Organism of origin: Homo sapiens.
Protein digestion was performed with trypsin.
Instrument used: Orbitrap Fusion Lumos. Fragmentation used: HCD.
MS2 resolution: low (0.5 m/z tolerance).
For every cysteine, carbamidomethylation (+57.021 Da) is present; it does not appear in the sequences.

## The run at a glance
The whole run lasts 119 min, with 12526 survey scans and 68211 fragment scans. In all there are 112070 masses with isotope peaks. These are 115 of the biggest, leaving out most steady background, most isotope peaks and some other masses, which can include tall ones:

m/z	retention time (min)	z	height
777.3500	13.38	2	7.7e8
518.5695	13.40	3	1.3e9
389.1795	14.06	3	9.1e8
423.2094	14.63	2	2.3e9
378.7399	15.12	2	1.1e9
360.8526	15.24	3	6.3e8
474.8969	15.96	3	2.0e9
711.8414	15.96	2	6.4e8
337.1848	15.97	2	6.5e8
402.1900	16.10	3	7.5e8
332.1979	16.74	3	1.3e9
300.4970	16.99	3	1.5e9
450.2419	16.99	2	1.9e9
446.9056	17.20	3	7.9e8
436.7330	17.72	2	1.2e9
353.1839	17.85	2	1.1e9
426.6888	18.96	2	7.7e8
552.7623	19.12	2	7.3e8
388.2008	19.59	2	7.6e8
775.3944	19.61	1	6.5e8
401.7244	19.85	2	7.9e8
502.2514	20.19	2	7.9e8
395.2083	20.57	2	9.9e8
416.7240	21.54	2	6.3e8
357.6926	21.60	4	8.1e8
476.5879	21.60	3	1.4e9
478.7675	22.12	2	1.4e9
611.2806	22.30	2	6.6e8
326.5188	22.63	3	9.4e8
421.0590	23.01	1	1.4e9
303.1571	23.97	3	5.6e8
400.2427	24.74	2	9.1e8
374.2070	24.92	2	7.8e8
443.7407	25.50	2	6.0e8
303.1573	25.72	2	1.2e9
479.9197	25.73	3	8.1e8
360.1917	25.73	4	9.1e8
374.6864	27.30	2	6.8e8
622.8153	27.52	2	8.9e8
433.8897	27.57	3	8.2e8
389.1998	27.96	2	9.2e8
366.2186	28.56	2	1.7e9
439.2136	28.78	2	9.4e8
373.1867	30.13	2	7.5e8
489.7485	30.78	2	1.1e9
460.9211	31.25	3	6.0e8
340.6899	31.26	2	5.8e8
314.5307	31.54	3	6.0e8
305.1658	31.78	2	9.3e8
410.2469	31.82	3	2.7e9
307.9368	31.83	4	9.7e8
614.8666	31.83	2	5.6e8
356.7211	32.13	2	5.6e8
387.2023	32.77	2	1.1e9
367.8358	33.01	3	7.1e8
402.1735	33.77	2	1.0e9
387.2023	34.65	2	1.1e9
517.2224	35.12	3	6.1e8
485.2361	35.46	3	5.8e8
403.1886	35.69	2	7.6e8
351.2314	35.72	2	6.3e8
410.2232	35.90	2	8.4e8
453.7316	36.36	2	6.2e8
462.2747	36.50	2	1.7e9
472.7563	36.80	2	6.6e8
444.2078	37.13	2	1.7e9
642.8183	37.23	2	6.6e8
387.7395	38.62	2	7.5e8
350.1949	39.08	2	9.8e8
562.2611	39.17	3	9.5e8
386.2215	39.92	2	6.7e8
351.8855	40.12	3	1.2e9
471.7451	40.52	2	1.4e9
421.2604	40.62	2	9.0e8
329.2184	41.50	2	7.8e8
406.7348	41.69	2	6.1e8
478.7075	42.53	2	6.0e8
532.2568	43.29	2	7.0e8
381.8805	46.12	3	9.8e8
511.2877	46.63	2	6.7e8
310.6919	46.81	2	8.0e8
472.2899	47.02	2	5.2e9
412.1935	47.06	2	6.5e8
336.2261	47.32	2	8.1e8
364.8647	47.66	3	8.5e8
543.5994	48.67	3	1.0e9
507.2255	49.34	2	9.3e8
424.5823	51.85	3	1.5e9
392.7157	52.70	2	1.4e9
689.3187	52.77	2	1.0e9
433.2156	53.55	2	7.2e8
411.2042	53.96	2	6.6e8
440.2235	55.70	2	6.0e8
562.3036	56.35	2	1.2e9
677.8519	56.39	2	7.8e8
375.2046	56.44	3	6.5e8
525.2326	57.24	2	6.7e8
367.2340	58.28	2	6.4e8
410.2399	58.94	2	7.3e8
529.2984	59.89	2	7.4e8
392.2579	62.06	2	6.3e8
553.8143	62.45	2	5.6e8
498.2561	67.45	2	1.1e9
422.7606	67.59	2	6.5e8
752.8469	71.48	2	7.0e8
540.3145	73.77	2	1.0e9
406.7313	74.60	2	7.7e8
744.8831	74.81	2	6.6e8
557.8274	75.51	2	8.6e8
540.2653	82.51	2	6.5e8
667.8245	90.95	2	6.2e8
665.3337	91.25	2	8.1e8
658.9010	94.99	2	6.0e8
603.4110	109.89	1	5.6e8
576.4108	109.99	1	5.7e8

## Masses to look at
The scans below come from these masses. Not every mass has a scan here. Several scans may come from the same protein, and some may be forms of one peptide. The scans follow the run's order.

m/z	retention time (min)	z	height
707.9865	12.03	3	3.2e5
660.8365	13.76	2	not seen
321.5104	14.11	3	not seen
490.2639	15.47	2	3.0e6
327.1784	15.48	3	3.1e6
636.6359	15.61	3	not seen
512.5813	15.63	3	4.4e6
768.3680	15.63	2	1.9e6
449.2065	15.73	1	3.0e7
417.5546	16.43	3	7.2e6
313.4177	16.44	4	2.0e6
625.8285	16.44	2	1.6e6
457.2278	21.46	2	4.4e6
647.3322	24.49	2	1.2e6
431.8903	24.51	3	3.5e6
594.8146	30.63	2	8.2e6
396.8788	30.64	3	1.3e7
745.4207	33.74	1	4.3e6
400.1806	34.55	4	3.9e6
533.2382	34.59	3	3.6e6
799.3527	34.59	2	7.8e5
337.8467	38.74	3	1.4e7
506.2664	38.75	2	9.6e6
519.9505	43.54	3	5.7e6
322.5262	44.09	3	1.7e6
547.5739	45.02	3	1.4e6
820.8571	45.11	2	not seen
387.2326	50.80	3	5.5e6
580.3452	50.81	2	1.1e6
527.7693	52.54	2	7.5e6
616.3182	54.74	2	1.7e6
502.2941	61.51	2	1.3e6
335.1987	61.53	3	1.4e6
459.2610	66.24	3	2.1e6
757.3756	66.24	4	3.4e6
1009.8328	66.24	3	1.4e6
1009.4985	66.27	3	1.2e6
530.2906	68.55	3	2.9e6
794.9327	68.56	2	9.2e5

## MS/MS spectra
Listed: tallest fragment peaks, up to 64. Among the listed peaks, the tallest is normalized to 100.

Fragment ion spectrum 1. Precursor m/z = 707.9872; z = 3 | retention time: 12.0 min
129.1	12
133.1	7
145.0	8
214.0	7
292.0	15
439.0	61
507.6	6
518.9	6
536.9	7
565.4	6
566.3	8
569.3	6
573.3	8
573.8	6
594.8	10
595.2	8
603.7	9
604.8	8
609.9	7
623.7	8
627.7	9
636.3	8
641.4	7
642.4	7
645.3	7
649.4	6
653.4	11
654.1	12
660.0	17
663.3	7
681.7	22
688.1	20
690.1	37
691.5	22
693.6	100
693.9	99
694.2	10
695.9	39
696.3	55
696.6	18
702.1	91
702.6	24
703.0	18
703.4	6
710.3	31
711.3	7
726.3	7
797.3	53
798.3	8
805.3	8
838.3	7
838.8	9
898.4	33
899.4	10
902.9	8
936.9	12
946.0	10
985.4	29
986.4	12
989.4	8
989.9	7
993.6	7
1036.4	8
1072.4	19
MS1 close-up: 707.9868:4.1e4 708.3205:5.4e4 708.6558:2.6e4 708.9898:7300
Peptide: [Carbamyl]-TSSKDDKGSTSSTSGSSGSSTK
How sure: likely
Fragment ions:
129.1	y1-H2O
145.0	b1
214.0	b2-H2O
536.9	y12 2+
566.3	y6
569.3	b11 2+
603.7	b12-H2O 2+
636.3	y7-NH3
653.4	y7
663.3	b13 2+
702.1	precursor-H2O 3+
710.3	y8
711.3	y8 13C
726.3	b15-H2O 2+
797.3	y9
798.3	y9 13C
805.3	b7
838.8	y18 2+
898.4	y10
899.4	y10 13C
902.9	y19 2+
936.9	y20-H2O 2+
946.0	y20 2+
985.4	y11
986.4	y11 13C
989.4	y21 2+
1072.4	y12

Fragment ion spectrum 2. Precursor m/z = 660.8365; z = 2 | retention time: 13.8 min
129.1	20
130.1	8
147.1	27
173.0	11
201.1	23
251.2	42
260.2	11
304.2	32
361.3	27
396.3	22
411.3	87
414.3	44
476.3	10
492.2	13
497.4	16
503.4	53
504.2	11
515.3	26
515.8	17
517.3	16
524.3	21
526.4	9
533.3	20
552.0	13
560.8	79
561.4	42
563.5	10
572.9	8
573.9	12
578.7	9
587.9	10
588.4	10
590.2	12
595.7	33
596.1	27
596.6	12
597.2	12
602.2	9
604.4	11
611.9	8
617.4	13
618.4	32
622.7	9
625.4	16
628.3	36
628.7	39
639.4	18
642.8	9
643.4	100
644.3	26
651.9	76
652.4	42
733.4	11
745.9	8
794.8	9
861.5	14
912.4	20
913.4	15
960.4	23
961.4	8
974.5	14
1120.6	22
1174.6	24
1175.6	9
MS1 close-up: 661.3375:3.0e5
Peptide: AESGDKEKDTLK
How sure: confident
Fragment ions:
129.1	y1-H2O
147.1	y1
173.0	a2
201.1	b2
260.2	y2
361.3	y3
476.3	y4
517.3	y9 2+
560.8	y10 2+
588.4	b6
604.4	y5
625.4	y11 2+
651.9	precursor-H2O 2+
733.4	y6
861.5	y7
960.4	b9
961.4	b9 13C
1120.6	y10
1174.6	b11
1175.6	b11 13C

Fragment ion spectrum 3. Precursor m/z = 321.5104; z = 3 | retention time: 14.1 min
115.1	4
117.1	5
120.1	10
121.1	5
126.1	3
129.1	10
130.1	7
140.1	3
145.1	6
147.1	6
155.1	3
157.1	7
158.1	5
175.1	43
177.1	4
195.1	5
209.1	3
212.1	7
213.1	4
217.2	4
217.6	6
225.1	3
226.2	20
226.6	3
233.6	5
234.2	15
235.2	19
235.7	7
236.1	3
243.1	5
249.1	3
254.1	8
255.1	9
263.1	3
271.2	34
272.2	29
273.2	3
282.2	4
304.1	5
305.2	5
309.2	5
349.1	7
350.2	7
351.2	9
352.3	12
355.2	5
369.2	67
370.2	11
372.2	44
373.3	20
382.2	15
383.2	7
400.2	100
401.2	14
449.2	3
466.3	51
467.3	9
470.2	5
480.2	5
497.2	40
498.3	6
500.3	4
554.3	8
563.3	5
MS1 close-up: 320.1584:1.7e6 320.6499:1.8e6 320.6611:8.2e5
Peptide: RNEPPPPR
How sure: confident
Fragment ions:
129.1	a1
175.1	y1
243.1	a2
255.1	y2-NH3
271.2	b2
272.2	y2
282.2	y5 2+
351.2	y3-H2O
352.3	y3-NH3
369.2	y3
370.2	y3 13C
372.2	a3
382.2	b3-H2O
400.2	b3
401.2	b3 13C
466.3	y4
467.3	y4 13C
497.2	b4
498.3	b4 13C
563.3	y5

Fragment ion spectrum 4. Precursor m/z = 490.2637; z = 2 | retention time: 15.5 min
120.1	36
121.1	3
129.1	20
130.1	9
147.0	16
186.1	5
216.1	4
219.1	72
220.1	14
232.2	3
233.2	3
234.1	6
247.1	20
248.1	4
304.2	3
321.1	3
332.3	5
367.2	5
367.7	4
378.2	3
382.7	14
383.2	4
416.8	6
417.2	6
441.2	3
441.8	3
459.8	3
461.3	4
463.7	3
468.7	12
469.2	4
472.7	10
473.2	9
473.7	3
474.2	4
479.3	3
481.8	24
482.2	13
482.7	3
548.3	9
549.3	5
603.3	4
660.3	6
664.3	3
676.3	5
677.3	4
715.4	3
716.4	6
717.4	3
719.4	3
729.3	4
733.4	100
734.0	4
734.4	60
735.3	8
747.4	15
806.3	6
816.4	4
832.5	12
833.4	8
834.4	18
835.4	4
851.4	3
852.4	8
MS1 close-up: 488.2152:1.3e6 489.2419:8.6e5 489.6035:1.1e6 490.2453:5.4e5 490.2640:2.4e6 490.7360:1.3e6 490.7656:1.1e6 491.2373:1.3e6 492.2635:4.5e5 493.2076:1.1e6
Peptide: FVGQSEGKK
How sure: confident
Fragment ions:
129.1	y1-H2O
147.0	y1
219.1	a2
247.1	b2
304.2	b3
332.3	y3
367.2	y7 2+
416.8	y8 2+
461.3	y4
482.2	precursor-NH3 2+
548.3	y5
549.3	y5 13C
676.3	y6
715.4	y7-H2O
716.4	y7-NH3
717.4	y7-NH3 13C
733.4	y7
816.4	b8-NH3
832.5	y8
833.4	b8

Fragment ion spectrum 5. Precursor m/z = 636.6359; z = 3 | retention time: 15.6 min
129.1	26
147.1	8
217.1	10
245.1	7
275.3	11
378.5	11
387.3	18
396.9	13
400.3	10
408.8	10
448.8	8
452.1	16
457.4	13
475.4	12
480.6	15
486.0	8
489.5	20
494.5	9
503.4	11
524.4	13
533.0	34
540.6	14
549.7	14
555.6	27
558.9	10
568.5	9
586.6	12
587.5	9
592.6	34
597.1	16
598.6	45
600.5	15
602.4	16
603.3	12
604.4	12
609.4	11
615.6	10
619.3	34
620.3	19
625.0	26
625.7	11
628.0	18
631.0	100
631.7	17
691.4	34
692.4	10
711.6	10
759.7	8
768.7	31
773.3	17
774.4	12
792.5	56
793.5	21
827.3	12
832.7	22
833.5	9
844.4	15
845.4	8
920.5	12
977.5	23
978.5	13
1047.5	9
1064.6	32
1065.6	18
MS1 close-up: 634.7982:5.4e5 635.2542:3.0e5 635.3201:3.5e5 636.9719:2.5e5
Peptide: DEKNDNGASGQTSESIKK
How sure: confident
Fragment ions:
129.1	y1-H2O
147.1	y1
217.1	a2
245.1	b2
275.3	y2
387.3	b7 2+
396.9	y7 2+
457.4	b9-H2O 2+ or y4-H2O
475.4	y4
489.5	y9 2+
533.0	y10 2+
555.6	y16 3+
558.9	b11 2+
568.5	y11 2+
597.1	y12 2+
598.6	y17 3+
604.4	y5
609.4	b12 2+
631.0	precursor-H2O 3+
691.4	y6
692.4	y6 13C
711.6	y14 2+
768.7	y15 2+
773.3	b7
792.5	y7
793.5	y7 13C
827.3	b8-NH3
832.7	y16 2+
844.4	b8
845.4	b8 13C
920.5	y8
977.5	y9
978.5	y9 13C
1047.5	y10-NH3
1064.6	y10
1065.6	y10 13C

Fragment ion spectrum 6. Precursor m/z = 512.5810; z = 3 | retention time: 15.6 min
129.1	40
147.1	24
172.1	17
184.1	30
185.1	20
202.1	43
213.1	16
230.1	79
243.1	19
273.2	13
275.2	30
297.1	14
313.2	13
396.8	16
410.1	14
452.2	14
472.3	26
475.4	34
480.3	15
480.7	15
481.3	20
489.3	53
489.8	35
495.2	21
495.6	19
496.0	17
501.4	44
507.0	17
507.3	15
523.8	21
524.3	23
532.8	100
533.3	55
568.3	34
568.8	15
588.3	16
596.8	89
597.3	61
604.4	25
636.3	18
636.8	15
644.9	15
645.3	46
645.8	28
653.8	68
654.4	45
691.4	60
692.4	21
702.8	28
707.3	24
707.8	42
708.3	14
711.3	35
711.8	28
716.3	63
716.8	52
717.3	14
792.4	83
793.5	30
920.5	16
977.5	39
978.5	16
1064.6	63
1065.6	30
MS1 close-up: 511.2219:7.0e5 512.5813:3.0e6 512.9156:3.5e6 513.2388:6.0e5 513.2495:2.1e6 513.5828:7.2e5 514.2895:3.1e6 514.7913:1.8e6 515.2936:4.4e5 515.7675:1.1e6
Compared with scan 5, the neutral mass is about 372.16 Da lighter. Recurring here: that scan's y8, y9, y9 2+, y10, y10 2+, y11 2+, y12 2+ and y14 2+. Shifted by that mass: that scan's b8 to 472.3 (b5 here).
Peptide: NDNGASGQTSESIKK
How sure: confident
Fragment ions:
129.1	y1-H2O
147.1	y1
202.1	a2
213.1	b2-NH3
230.1	b2
275.2	y2
396.8	y7 2+
472.3	b5
475.4	y4
480.3	y9-H2O 2+
489.3	y9 2+
507.0	precursor-H2O 3+
523.8	y10-H2O 2+
532.8	y10 2+
568.3	y11 2+
596.8	y12 2+
604.4	y5
644.9	y13-H2O 2+
653.8	y13 2+
691.4	y6
692.4	y6 13C
711.3	y14 2+
792.4	y7
793.5	y7 13C
920.5	y8
977.5	y9
978.5	y9 13C
1064.6	y10
1065.6	y10 13C

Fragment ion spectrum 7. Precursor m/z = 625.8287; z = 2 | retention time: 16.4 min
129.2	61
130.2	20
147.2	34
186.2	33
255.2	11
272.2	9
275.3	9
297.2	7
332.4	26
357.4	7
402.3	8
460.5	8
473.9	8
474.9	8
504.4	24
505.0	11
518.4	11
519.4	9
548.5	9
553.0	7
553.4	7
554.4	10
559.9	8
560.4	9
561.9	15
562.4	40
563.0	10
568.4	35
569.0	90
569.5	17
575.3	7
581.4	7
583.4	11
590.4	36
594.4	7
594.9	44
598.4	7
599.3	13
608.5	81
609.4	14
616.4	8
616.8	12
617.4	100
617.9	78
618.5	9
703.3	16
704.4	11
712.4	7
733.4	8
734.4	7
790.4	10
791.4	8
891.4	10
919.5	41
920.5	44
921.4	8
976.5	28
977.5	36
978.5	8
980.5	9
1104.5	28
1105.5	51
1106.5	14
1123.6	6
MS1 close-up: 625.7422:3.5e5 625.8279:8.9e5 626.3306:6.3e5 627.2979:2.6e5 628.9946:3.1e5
Against scan 4, the neutral mass is about 271.13 Da heavier. Recurring here: scan 4's y1, y3 and y7. Shifted by that mass: that scan's b2 to 518.4 (b4 here), b3 to 575.3 (b5 here), b8 to 1104.5 (b10 here).
Peptide: DRFVGQSEGKK
How sure: confident
Fragment ions:
129.2	y1-H2O
147.2	y1
255.2	b2-NH3
272.2	b2
275.3	y2
332.4	y3
402.3	b3-NH3
460.5	b8 2+
518.4	b4
553.0	b10 2+
568.4	y10 2+
575.3	b5
616.8	precursor-H2O 2+
703.3	b6
733.4	y7
790.4	b7
919.5	b8
976.5	b9
1104.5	b10

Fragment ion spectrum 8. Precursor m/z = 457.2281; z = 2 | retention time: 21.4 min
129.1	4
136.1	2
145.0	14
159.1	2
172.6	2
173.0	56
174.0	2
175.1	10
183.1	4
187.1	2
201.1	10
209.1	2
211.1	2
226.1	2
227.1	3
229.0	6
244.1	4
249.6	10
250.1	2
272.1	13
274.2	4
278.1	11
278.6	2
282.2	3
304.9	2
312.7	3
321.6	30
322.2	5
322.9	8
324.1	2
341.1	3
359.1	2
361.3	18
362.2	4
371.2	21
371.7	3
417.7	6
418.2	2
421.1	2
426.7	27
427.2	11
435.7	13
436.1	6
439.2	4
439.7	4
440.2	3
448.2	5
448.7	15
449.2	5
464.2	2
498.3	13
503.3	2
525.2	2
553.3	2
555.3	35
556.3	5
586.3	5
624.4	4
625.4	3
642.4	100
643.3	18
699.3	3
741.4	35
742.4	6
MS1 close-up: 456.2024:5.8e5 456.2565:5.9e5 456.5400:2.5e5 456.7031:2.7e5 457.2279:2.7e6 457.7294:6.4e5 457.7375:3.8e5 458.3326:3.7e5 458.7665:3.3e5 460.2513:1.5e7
Peptide: [Carbamyl]-EVSGHSVR
How sure: probable
Fragment ions:
145.0	a1
173.0	b1
175.1	y1
244.1	a2
249.6	y4 2+
272.1	b2
274.2	y2
278.1	y5 2+
321.6	y6 2+
341.1	b3-H2O
359.1	b3
361.3	y3
362.2	y3 13C
371.2	y7 2+
498.3	y4
525.2	a5
553.3	b5
555.3	y5
556.3	y5 13C
624.4	y6-H2O
642.4	y6
643.3	y6 13C
741.4	y7
742.4	y7 13C

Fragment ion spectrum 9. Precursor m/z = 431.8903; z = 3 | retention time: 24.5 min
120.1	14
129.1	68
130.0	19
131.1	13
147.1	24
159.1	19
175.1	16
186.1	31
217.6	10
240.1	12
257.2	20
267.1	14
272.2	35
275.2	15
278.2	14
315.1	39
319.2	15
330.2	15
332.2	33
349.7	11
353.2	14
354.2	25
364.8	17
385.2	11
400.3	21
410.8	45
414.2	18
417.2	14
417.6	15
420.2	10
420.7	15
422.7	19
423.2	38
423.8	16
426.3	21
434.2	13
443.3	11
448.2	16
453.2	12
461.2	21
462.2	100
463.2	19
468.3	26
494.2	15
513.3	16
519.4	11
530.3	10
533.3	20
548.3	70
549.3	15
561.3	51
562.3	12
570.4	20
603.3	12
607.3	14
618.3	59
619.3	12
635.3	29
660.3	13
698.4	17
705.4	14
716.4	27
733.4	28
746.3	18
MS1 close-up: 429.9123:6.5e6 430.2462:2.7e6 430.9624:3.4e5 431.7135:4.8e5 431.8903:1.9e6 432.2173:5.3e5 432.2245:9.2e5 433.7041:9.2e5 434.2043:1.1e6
Against scan 7, the neutral mass is about 43.01 Da heavier. Recurring here: scan 7's y1, y2, y3 and y7. Shifted by that mass: scan 7's b2 to 315.1, b4 to 561.3, b5 to 618.3, b6 to 746.3.
Peptide: [Carbamyl]-DRFVGQSEGKK
How sure: probable
Fragment ions:
120.1	Imm-F
129.1	y1-H2O
147.1	y1
159.1	b1
257.2	y2-H2O
275.2	y2
315.1	b2
332.2	y3
434.2	a3
443.3	y4-H2O
461.2	y4
462.2	b3
463.2	b3 13C
533.3	a4
548.3	y5
549.3	y5 13C
561.3	b4
562.3	b4 13C
618.3	b5
619.3	b5 13C
733.4	y7
746.3	b6

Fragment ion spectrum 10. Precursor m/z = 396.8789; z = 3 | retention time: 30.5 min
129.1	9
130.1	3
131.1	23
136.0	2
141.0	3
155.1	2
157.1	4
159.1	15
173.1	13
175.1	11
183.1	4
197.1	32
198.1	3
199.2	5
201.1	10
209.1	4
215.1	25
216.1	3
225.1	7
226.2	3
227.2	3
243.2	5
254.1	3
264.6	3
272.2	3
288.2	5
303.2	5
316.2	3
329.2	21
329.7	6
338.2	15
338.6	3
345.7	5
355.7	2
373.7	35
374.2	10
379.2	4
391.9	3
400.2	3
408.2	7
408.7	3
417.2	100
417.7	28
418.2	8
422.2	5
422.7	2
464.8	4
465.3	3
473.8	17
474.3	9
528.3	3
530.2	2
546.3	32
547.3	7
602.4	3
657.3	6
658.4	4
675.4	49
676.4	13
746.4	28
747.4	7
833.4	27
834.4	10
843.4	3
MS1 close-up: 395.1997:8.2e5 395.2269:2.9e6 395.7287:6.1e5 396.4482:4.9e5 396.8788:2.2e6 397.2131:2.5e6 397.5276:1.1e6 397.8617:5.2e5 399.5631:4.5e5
Peptide: ELLSAEENKR
How sure: confident
Fragment ions:
175.1	y1
215.1	a2
225.1	b2-H2O
243.2	b2
303.2	y2
329.2	y5-H2O 2+
338.2	y5 2+ or b3-H2O
373.7	y6 2+
400.2	y3-NH3
417.7	y7 2+
473.8	y8 2+
528.3	y4-H2O
546.3	y4
547.3	y4 13C
675.4	y5
676.4	y5 13C
746.4	y6
747.4	y6 13C
833.4	y7
834.4	y7 13C

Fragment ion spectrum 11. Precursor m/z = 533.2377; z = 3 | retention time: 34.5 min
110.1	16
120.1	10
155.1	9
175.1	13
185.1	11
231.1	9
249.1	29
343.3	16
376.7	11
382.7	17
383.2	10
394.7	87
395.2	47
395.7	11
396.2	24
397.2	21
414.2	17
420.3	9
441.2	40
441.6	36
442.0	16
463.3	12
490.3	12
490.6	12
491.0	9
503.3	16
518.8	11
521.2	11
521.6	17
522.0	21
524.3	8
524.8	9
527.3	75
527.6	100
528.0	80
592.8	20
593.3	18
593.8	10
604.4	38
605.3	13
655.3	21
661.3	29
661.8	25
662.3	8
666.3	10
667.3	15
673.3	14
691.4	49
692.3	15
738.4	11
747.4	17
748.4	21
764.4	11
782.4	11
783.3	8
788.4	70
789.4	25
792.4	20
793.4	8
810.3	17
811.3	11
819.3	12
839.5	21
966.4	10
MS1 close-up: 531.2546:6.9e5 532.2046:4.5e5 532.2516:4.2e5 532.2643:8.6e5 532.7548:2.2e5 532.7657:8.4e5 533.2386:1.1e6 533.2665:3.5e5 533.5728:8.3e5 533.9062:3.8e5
Peptide: EFHMQHPSTCPAR
How sure: confident
Fragment ions:
110.1	Imm-H
120.1	Imm-F
175.1	y1
249.1	a2
343.3	y3
394.7	y7 2+
414.2	b3
441.2	y11 3+
463.3	y8 2+
503.3	y4
592.8	y10 2+
604.4	y5
605.3	y5 13C
655.3	b5-H2O
661.3	y11 2+
673.3	b5
691.4	y6
692.3	y6 13C
788.4	y7
789.4	y7 13C
810.3	b6
811.3	b6 13C

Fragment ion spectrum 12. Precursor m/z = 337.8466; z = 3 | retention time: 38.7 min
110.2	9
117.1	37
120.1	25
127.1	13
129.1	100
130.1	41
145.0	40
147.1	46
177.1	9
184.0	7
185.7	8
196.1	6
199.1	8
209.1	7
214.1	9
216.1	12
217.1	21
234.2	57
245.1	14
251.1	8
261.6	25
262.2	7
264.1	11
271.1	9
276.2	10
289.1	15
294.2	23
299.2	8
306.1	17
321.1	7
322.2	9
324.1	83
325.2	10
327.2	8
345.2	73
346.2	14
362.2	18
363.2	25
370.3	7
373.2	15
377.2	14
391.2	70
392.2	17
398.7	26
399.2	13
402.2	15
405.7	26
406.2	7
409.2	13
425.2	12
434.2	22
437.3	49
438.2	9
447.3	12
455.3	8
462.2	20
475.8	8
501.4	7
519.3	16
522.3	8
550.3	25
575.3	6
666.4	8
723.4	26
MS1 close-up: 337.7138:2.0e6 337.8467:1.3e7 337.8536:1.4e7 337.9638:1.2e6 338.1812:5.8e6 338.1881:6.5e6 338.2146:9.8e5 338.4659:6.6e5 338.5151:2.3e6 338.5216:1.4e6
Peptide: GSGSGFKPFK
How sure: confident
Fragment ions:
117.1	a2
120.1	Imm-F
127.1	b2-H2O
129.1	y1-H2O
145.0	b2
147.1	y1
184.0	b3-H2O
196.1	y3 2+
271.1	b4-H2O or y7 3+
276.2	y2-H2O
289.1	b4
294.2	y2
362.2	y6 2+
373.2	y3-H2O
391.2	y3
392.2	y3 13C
405.7	y7 2+
434.2	y8 2+
501.4	y4-H2O
519.3	y4
666.4	y5
723.4	y6

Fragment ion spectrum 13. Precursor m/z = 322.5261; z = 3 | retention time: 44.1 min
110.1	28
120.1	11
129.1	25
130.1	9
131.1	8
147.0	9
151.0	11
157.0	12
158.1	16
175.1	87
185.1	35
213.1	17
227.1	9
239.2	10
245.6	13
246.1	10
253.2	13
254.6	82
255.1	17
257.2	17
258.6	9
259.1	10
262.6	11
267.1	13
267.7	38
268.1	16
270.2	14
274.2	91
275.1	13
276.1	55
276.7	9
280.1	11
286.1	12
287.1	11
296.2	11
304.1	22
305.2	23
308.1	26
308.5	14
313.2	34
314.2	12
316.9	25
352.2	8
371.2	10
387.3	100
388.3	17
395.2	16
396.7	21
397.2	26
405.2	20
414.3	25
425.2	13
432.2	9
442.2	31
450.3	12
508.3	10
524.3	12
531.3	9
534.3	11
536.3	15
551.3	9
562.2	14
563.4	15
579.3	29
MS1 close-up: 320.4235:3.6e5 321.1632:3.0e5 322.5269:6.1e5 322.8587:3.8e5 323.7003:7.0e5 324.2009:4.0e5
Peptide: [Carbamyl]-LREHLVR
How sure: probable
Fragment ions:
110.1	Imm-H
129.1	a1
158.1	y1-NH3
175.1	y1
257.2	y2-NH3
262.6	y4 2+
274.2	y2
296.2	b2-NH3
313.2	b2
387.3	y3
388.3	y3 13C
405.2	y6 2+
414.3	a3
425.2	b3-NH3
442.2	b3
524.3	y4
579.3	b4

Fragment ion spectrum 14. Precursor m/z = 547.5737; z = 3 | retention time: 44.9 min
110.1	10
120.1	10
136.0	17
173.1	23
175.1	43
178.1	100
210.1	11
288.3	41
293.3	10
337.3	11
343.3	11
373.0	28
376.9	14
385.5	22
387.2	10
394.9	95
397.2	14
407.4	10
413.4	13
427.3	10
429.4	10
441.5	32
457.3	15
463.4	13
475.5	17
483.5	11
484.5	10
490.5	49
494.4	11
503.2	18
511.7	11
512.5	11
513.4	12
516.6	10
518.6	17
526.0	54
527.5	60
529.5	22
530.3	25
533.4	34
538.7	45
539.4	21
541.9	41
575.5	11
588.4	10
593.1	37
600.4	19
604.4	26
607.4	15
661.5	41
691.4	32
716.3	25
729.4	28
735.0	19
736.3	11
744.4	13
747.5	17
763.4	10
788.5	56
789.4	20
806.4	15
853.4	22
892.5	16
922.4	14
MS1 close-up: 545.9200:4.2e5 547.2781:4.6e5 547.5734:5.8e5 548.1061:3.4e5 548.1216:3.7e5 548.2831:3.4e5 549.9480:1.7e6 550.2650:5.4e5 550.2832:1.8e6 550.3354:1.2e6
Compared with scan 11, this peptide measures about 43.01 Da heavier. Recurring here: that scan's y5, y6, y7, y7 2+, y8 2+, y10 2+, y11 2+ and y11 3+. Moved by the same mass: that scan's b3 to 457.3, b5 to 716.3, b6 to 853.4.
Peptide: [Carbamyl]-EFHMQHPSTCPAR
How sure: probable
Fragment ions:
110.1	Imm-H
120.1	Imm-F
173.1	b1
175.1	y1
343.3	y3
394.9	y7 2+
427.3	b6 2+
441.5	y11 3+
457.3	b3
463.4	y8 2+
490.5	y12 3+
503.2	y4
527.5	y9 2+
541.9	precursor-H2O 3+
593.1	y10 2+
604.4	y5
661.5	y11 2+
691.4	y6
716.3	b5
735.0	y12 2+
788.5	y7
789.4	y7 13C
853.4	b6

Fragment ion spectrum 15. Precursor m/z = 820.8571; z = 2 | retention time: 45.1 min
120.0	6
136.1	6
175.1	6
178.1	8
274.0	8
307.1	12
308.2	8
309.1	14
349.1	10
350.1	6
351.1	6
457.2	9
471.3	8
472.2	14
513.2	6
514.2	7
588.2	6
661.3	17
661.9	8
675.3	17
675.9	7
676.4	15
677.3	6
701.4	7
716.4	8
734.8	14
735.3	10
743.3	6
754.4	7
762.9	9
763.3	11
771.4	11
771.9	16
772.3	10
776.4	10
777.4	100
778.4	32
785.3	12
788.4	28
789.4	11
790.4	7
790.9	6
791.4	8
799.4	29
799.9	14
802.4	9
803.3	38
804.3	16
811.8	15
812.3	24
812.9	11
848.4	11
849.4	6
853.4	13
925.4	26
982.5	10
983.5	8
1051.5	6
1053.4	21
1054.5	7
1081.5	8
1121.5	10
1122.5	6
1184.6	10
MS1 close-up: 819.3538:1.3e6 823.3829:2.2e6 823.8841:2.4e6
Same neutral mass as scan 14, at another charge and at about the same time. Recurring here: scan 14's b3, b5, b6, y1, y7, y11 2+ and y12 2+.
Peptide: [Carbamyl]-EFHMQHPSTCPAR
How sure: probable
Fragment ions:
120.0	Imm-F
175.1	y1
457.2	b3
588.2	b4
661.3	y11 2+
716.4	b5
734.8	y12 2+
771.4	y7-NH3
788.4	y7
789.4	y7 13C
811.8	precursor-H2O 2+
853.4	b6
925.4	y8
1053.4	y9
1054.5	y9 13C
1121.5	b9-NH3
1122.5	b9-NH3 13C
1184.6	y10

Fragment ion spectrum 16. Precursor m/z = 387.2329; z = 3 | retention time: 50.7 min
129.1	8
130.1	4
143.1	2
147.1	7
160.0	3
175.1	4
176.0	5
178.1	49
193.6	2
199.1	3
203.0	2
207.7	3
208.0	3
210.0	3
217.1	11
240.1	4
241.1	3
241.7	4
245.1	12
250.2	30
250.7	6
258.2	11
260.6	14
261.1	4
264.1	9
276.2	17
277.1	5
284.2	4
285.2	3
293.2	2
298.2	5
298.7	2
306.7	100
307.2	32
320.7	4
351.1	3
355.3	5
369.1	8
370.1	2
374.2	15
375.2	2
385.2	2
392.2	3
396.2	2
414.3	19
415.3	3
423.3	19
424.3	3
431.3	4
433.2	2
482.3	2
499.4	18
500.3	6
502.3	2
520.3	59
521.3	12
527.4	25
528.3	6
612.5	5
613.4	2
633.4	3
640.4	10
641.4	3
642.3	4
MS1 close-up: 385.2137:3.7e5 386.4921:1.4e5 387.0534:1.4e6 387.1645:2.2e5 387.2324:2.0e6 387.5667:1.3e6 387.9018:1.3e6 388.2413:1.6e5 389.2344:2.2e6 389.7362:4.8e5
Peptide: RKEILPFEK
How sure: confident
Fragment ions:
147.1	y1
258.2	y2-H2O
260.6	y4 2+
264.1	b4 2+
276.2	y2
369.1	b6 2+
374.2	y6 2+
396.2	b3-H2O
414.3	b3
415.3	b3 13C
423.3	y3
424.3	y3 13C
520.3	y4
521.3	y4 13C
527.4	b4
528.3	b4 13C
633.4	y5
640.4	b5
641.4	b5 13C

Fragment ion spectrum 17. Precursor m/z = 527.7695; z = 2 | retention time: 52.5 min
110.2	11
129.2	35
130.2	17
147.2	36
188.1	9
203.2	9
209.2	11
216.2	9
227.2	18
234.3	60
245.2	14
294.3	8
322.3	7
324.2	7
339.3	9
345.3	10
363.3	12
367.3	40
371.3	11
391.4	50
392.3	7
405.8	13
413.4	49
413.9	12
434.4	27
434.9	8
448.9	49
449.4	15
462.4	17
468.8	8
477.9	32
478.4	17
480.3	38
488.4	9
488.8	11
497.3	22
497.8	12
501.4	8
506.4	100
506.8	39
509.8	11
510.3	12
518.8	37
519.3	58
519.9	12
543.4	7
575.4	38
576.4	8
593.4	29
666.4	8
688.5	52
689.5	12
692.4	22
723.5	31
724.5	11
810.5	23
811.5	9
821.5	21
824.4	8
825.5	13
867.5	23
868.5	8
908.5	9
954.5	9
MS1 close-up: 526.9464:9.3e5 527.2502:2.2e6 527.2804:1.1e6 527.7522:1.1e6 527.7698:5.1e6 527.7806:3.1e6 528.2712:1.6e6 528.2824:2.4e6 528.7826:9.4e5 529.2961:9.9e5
Against scan 12, the neutral mass is about 43.01 Da heavier. Recurring here: that scan's y1, y2, y3, y5, y6, y7 2+ and y8 2+. Moved by the same mass: scan 12's b2 to 188.1.
Peptide: [Carbamyl]-GSGSGFKPFK
How sure: likely
Fragment ions:
129.2	y1-H2O
147.2	y1
188.1	b2
227.2	b3-H2O
245.2	b3
294.3	y2
391.4	y3
392.3	y3 13C
405.8	y7 2+
434.4	y8 2+
468.8	y9-H2O 2+
477.9	y9 2+
501.4	y4-H2O
518.8	precursor-H2O 2+
666.4	y5
723.5	y6
724.5	y6 13C
810.5	y7
811.5	y7 13C
867.5	y8
868.5	y8 13C
908.5	b9
954.5	y9

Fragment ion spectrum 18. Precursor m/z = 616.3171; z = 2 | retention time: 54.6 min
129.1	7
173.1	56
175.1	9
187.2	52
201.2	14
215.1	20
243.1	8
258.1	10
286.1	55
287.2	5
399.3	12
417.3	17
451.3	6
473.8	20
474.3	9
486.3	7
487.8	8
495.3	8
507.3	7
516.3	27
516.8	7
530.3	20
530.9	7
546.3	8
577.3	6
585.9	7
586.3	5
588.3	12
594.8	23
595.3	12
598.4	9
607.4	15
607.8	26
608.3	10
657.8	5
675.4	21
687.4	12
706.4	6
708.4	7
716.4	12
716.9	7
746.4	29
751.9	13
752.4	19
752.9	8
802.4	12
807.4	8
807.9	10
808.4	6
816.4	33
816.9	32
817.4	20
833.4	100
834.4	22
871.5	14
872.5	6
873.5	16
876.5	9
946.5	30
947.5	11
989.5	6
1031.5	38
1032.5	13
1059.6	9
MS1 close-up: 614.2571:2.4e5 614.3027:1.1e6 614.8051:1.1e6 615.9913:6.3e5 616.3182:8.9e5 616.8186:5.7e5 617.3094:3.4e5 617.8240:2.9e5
Relative to scan 10, the neutral mass is about 43.00 Da heavier. Recurring here: scan 10's y1, y4, y5, y6, y7 and y8 2+. Shifted by that mass: scan 10's b2 to 286.1.
Peptide: [Carbamyl]-ELLSAEENKR
How sure: probable
Fragment ions:
173.1	b1
175.1	y1
258.1	a2
286.1	b2
399.3	b3
417.3	y3
473.8	y8 2+
486.3	b4
530.3	y9 2+
546.3	y4
607.4	precursor-H2O 2+
675.4	y5
746.4	y6
816.4	y7-NH3
833.4	y7
834.4	y7 13C
946.5	y8
947.5	y8 13C
1059.6	y9

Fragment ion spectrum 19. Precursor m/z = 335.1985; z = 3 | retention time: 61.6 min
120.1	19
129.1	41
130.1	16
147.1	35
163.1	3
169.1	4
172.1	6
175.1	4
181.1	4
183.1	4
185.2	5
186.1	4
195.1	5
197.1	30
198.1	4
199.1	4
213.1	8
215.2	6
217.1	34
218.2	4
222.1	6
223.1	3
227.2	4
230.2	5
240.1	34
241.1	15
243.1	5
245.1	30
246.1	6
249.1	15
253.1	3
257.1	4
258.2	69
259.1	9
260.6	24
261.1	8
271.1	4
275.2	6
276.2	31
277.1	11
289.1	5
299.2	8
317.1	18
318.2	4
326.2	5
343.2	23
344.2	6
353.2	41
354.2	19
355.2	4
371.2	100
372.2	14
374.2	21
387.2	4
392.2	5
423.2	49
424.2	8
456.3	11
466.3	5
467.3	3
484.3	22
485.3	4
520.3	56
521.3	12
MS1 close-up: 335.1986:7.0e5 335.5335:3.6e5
Relative to scan 16, the neutral mass is about 156.10 Da lighter. Recurring here: scan 16's y1, y2, y3, y4, y4 2+ and y6 2+. Shifted by that mass: that scan's b3 to 258.2 (b2 here), b4 to 371.2 (b3 here), b5 to 484.3 (b4 here).
Peptide: KEILPFEK
How sure: confident
Fragment ions:
120.1	Imm-F
129.1	y1-H2O
147.1	y1
230.2	a2
240.1	b2-H2O
258.2	b2
260.6	y4 2+
276.2	y2
317.1	y5 2+
343.2	a3
353.2	b3-H2O
371.2	b3
372.2	b3 13C
374.2	y6 2+
423.2	y3
424.2	y3 13C
484.3	b4
485.3	b4 13C
520.3	y4
521.3	y4 13C

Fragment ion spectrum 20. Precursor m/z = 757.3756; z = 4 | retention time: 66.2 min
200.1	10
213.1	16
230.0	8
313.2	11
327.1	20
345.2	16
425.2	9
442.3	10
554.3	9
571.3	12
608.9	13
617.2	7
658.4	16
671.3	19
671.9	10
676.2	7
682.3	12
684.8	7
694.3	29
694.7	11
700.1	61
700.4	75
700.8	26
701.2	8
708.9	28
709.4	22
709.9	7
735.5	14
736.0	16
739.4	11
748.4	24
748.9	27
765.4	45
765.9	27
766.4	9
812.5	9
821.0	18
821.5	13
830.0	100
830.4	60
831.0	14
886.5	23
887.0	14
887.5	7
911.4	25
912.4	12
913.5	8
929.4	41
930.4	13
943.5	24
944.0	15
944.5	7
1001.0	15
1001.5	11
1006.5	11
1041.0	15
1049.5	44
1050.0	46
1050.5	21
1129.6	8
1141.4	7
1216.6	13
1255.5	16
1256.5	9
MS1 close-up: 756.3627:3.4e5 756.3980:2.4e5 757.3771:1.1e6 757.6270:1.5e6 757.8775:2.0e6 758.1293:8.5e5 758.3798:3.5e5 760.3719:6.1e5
Peptide: QAIEEEGGDPDNIELTVSTDTPNKKPTK
How sure: confident
Fragment ions:
200.1	b2
230.0	y2-H2O
313.2	b3
345.2	y3
425.2	b4-NH3
442.3	b4
554.3	b5-NH3
571.3	b5
608.9	y11 2+
658.4	y12 2+
682.3	b6-H2O
684.8	b13 2+
700.4	b6
708.9	y13 2+
739.4	b7-H2O
765.4	y14 2+
812.5	y7
830.0	y15 2+
886.5	y16 2+
911.4	b9-H2O
912.4	b9-H2O 13C
929.4	b9
930.4	b9 13C
944.0	y17 2+
1001.0	y18 2+
1050.0	y19 2+
1129.6	y10
1141.4	b11
1216.6	y11
1255.5	b12
1256.5	b12 13C

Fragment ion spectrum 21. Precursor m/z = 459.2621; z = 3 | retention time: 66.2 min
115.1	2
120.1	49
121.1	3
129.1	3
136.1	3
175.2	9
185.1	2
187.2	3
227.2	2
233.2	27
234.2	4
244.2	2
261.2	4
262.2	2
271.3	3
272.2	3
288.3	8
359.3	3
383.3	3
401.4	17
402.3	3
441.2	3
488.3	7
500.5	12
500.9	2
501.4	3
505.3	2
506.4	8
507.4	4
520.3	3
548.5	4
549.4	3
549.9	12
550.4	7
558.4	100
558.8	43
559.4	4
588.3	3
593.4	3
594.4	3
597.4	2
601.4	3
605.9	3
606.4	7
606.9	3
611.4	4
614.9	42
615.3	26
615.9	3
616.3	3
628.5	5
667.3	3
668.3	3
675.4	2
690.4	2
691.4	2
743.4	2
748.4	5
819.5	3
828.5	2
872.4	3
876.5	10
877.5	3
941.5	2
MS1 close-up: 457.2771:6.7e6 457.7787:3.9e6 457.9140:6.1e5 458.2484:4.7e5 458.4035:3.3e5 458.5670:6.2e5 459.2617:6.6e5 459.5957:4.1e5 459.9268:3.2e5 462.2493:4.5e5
Peptide: FLSREDQVILR
How sure: confident
Fragment ions:
120.1	Imm-F
175.2	y1
233.2	a2
261.2	b2
271.3	y2-NH3
288.3	y2
383.3	y3-H2O
401.4	y3
402.3	y3 13C
488.3	b8 2+
500.5	y4
558.4	y9 2+
601.4	b10 2+
614.9	y10 2+
628.5	y5
743.4	y6
748.4	b6
872.4	y7
876.5	b7
877.5	b7 13C

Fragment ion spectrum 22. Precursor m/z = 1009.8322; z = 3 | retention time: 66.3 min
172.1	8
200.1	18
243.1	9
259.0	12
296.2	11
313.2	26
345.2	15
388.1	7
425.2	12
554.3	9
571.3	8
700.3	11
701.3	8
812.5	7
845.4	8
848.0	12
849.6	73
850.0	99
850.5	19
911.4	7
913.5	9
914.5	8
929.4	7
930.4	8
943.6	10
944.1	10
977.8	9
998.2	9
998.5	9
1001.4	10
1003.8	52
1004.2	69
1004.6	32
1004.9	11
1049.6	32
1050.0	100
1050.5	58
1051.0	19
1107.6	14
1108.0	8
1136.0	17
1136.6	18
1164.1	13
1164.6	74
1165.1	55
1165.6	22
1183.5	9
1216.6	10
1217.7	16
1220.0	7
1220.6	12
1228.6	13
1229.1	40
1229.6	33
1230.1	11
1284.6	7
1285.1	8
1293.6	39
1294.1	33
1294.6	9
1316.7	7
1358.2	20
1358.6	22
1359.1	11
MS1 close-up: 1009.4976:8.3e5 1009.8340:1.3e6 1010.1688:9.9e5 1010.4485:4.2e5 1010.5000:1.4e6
Peptide: QAIEEEGGDPDNIELTVSTDTPN[Deamidated]KKPTK
How sure: unlikely
Close rivals: QAIEEEGGDPDN[Deamidated]IELTVSTDTPNKKPTK (unlikely)
Positional isomers that this scan does not fully resolve.
Fragment ions (first sequence):
172.1	a2
200.1	b2
296.2	b3-NH3
313.2	b3
345.2	y3
425.2	b4-NH3
554.3	b5-NH3 or y15 3+
571.3	b5
700.3	b6
911.4	b9-H2O
929.4	b9
944.1	y17 2+
998.5	a10
1001.4	y18 2+
1004.2	precursor-H2O 3+
1050.0	y19 2+
1107.6	y20 2+
1136.0	y21 2+
1164.6	y22 2+
1217.7	y11
1220.0	y23-H2O 2+
1229.1	y23 2+
1284.6	y24-H2O 2+
1293.6	y24 2+
1316.7	y12
1358.6	y25 2+

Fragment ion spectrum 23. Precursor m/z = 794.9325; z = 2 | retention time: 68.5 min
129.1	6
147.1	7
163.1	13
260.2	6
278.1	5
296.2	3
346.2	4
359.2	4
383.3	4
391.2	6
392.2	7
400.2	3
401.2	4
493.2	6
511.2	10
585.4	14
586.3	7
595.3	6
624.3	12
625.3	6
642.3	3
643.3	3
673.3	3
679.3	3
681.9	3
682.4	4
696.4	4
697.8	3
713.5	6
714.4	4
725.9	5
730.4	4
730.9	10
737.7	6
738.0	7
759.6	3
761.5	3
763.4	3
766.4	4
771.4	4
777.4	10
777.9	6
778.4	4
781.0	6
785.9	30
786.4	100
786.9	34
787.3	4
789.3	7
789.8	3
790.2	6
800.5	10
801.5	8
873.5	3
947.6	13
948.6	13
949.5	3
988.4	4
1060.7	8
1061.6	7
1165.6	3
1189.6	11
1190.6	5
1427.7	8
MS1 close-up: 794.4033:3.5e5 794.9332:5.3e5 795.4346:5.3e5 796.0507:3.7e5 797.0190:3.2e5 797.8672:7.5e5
Peptide: EPSSQLFSKPEVIK
How sure: confident
Fragment ions:
129.1	y1-H2O
147.1	y1
260.2	y2
296.2	b3-H2O
359.2	y3
383.3	b4-H2O
401.2	b4
511.2	b5-H2O
585.4	y5
586.3	y5 13C
624.3	b6-H2O
642.3	b6
681.9	y12 2+
696.4	y6-NH3
713.5	y6
714.4	y6 13C
730.9	y13 2+
761.5	a7
771.4	b7-H2O
785.9	precursor-H2O 2+
786.9	precursor-NH3 2+
789.3	b7
800.5	y7
947.6	y8
1060.7	y9
1061.6	y9 13C

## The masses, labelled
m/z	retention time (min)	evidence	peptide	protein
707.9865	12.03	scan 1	[Carbamyl]-TSSKDDKGSTSSTSGSSGSSTK (uncertain)	SLTM, if the peptide is right
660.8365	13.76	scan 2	AESGDKEKDTLK	SLTM
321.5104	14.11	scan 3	RNEPPPPR	SLTM
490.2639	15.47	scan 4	FVGQSEGKK	SLTM
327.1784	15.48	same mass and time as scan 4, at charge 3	FVGQSEGKK	SLTM
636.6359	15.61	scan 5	DEKNDNGASGQTSESIKK	SLTM
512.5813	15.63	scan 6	NDNGASGQTSESIKK	SLTM
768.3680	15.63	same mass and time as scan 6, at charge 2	NDNGASGQTSESIKK	SLTM
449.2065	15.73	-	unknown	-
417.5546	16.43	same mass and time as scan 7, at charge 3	DRFVGQSEGKK	SLTM
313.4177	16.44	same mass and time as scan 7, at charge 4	DRFVGQSEGKK	SLTM
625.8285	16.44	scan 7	DRFVGQSEGKK	SLTM
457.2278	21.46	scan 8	[Carbamyl]-EVSGHSVR	SLTM
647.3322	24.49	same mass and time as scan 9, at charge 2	[Carbamyl]-DRFVGQSEGKK	SLTM
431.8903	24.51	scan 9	[Carbamyl]-DRFVGQSEGKK	SLTM
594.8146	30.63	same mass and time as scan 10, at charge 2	ELLSAEENKR	SLTM
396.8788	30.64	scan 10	ELLSAEENKR	SLTM
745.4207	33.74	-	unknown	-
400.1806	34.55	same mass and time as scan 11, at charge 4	EFHMQHPSTCPAR	ESRP2
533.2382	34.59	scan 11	EFHMQHPSTCPAR	ESRP2
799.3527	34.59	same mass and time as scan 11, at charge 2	EFHMQHPSTCPAR	ESRP2
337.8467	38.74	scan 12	GSGSGFKPFK	SLTM
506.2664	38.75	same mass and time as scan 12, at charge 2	GSGSGFKPFK	SLTM
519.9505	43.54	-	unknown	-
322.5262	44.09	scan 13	[Carbamyl]-LREHLVR	SLTM
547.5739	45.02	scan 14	[Carbamyl]-EFHMQHPSTCPAR	ESRP2
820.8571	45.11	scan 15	[Carbamyl]-EFHMQHPSTCPAR	ESRP2
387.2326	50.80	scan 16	RKEILPFEK	SLTM
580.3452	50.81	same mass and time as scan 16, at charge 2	RKEILPFEK	SLTM
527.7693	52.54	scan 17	[Carbamyl]-GSGSGFKPFK (uncertain)	SLTM, if the peptide is right
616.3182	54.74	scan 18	[Carbamyl]-ELLSAEENKR	SLTM
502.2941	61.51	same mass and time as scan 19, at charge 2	KEILPFEK	SLTM
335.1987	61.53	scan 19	KEILPFEK	SLTM
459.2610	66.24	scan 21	FLSREDQVILR	ESRP2
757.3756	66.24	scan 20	QAIEEEGGDPDNIELTVSTDTPNKKPTK	SLTM
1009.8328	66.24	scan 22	QAIEEEGGDPDNIELTVSTDTPN[Deamidated]KKPTK (only a guess)	SLTM, if the peptide is right
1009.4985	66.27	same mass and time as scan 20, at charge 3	QAIEEEGGDPDNIELTVSTDTPNKKPTK	SLTM
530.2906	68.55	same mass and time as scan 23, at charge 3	EPSSQLFSKPEVIK	ESRP2
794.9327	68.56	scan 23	EPSSQLFSKPEVIK	ESRP2

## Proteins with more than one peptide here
- Scans 2, 3, 4, 5, 6, 7, 8, 9, 10, 12, 13, 16, 18, 19 and 20: 13 peptides of SAFB-like transcription modulator (SLTM, Q9NWH9). These scans cover residues 54-81, 141-150, 328-339, 525-542, 601-609, 615-621, 794-804, 828-835, 907-914 and 1018-1027 of its 1034 residues. Scans 1, 17 and 22 may belong here too.
- Scans 11, 14, 15, 21 and 23: 3 peptides of Epithelial splicing regulatory protein 2 (ESRP2, Q9H6T0). These scans cover residues 164-176, 216-229 and 351-361 of its 727 residues.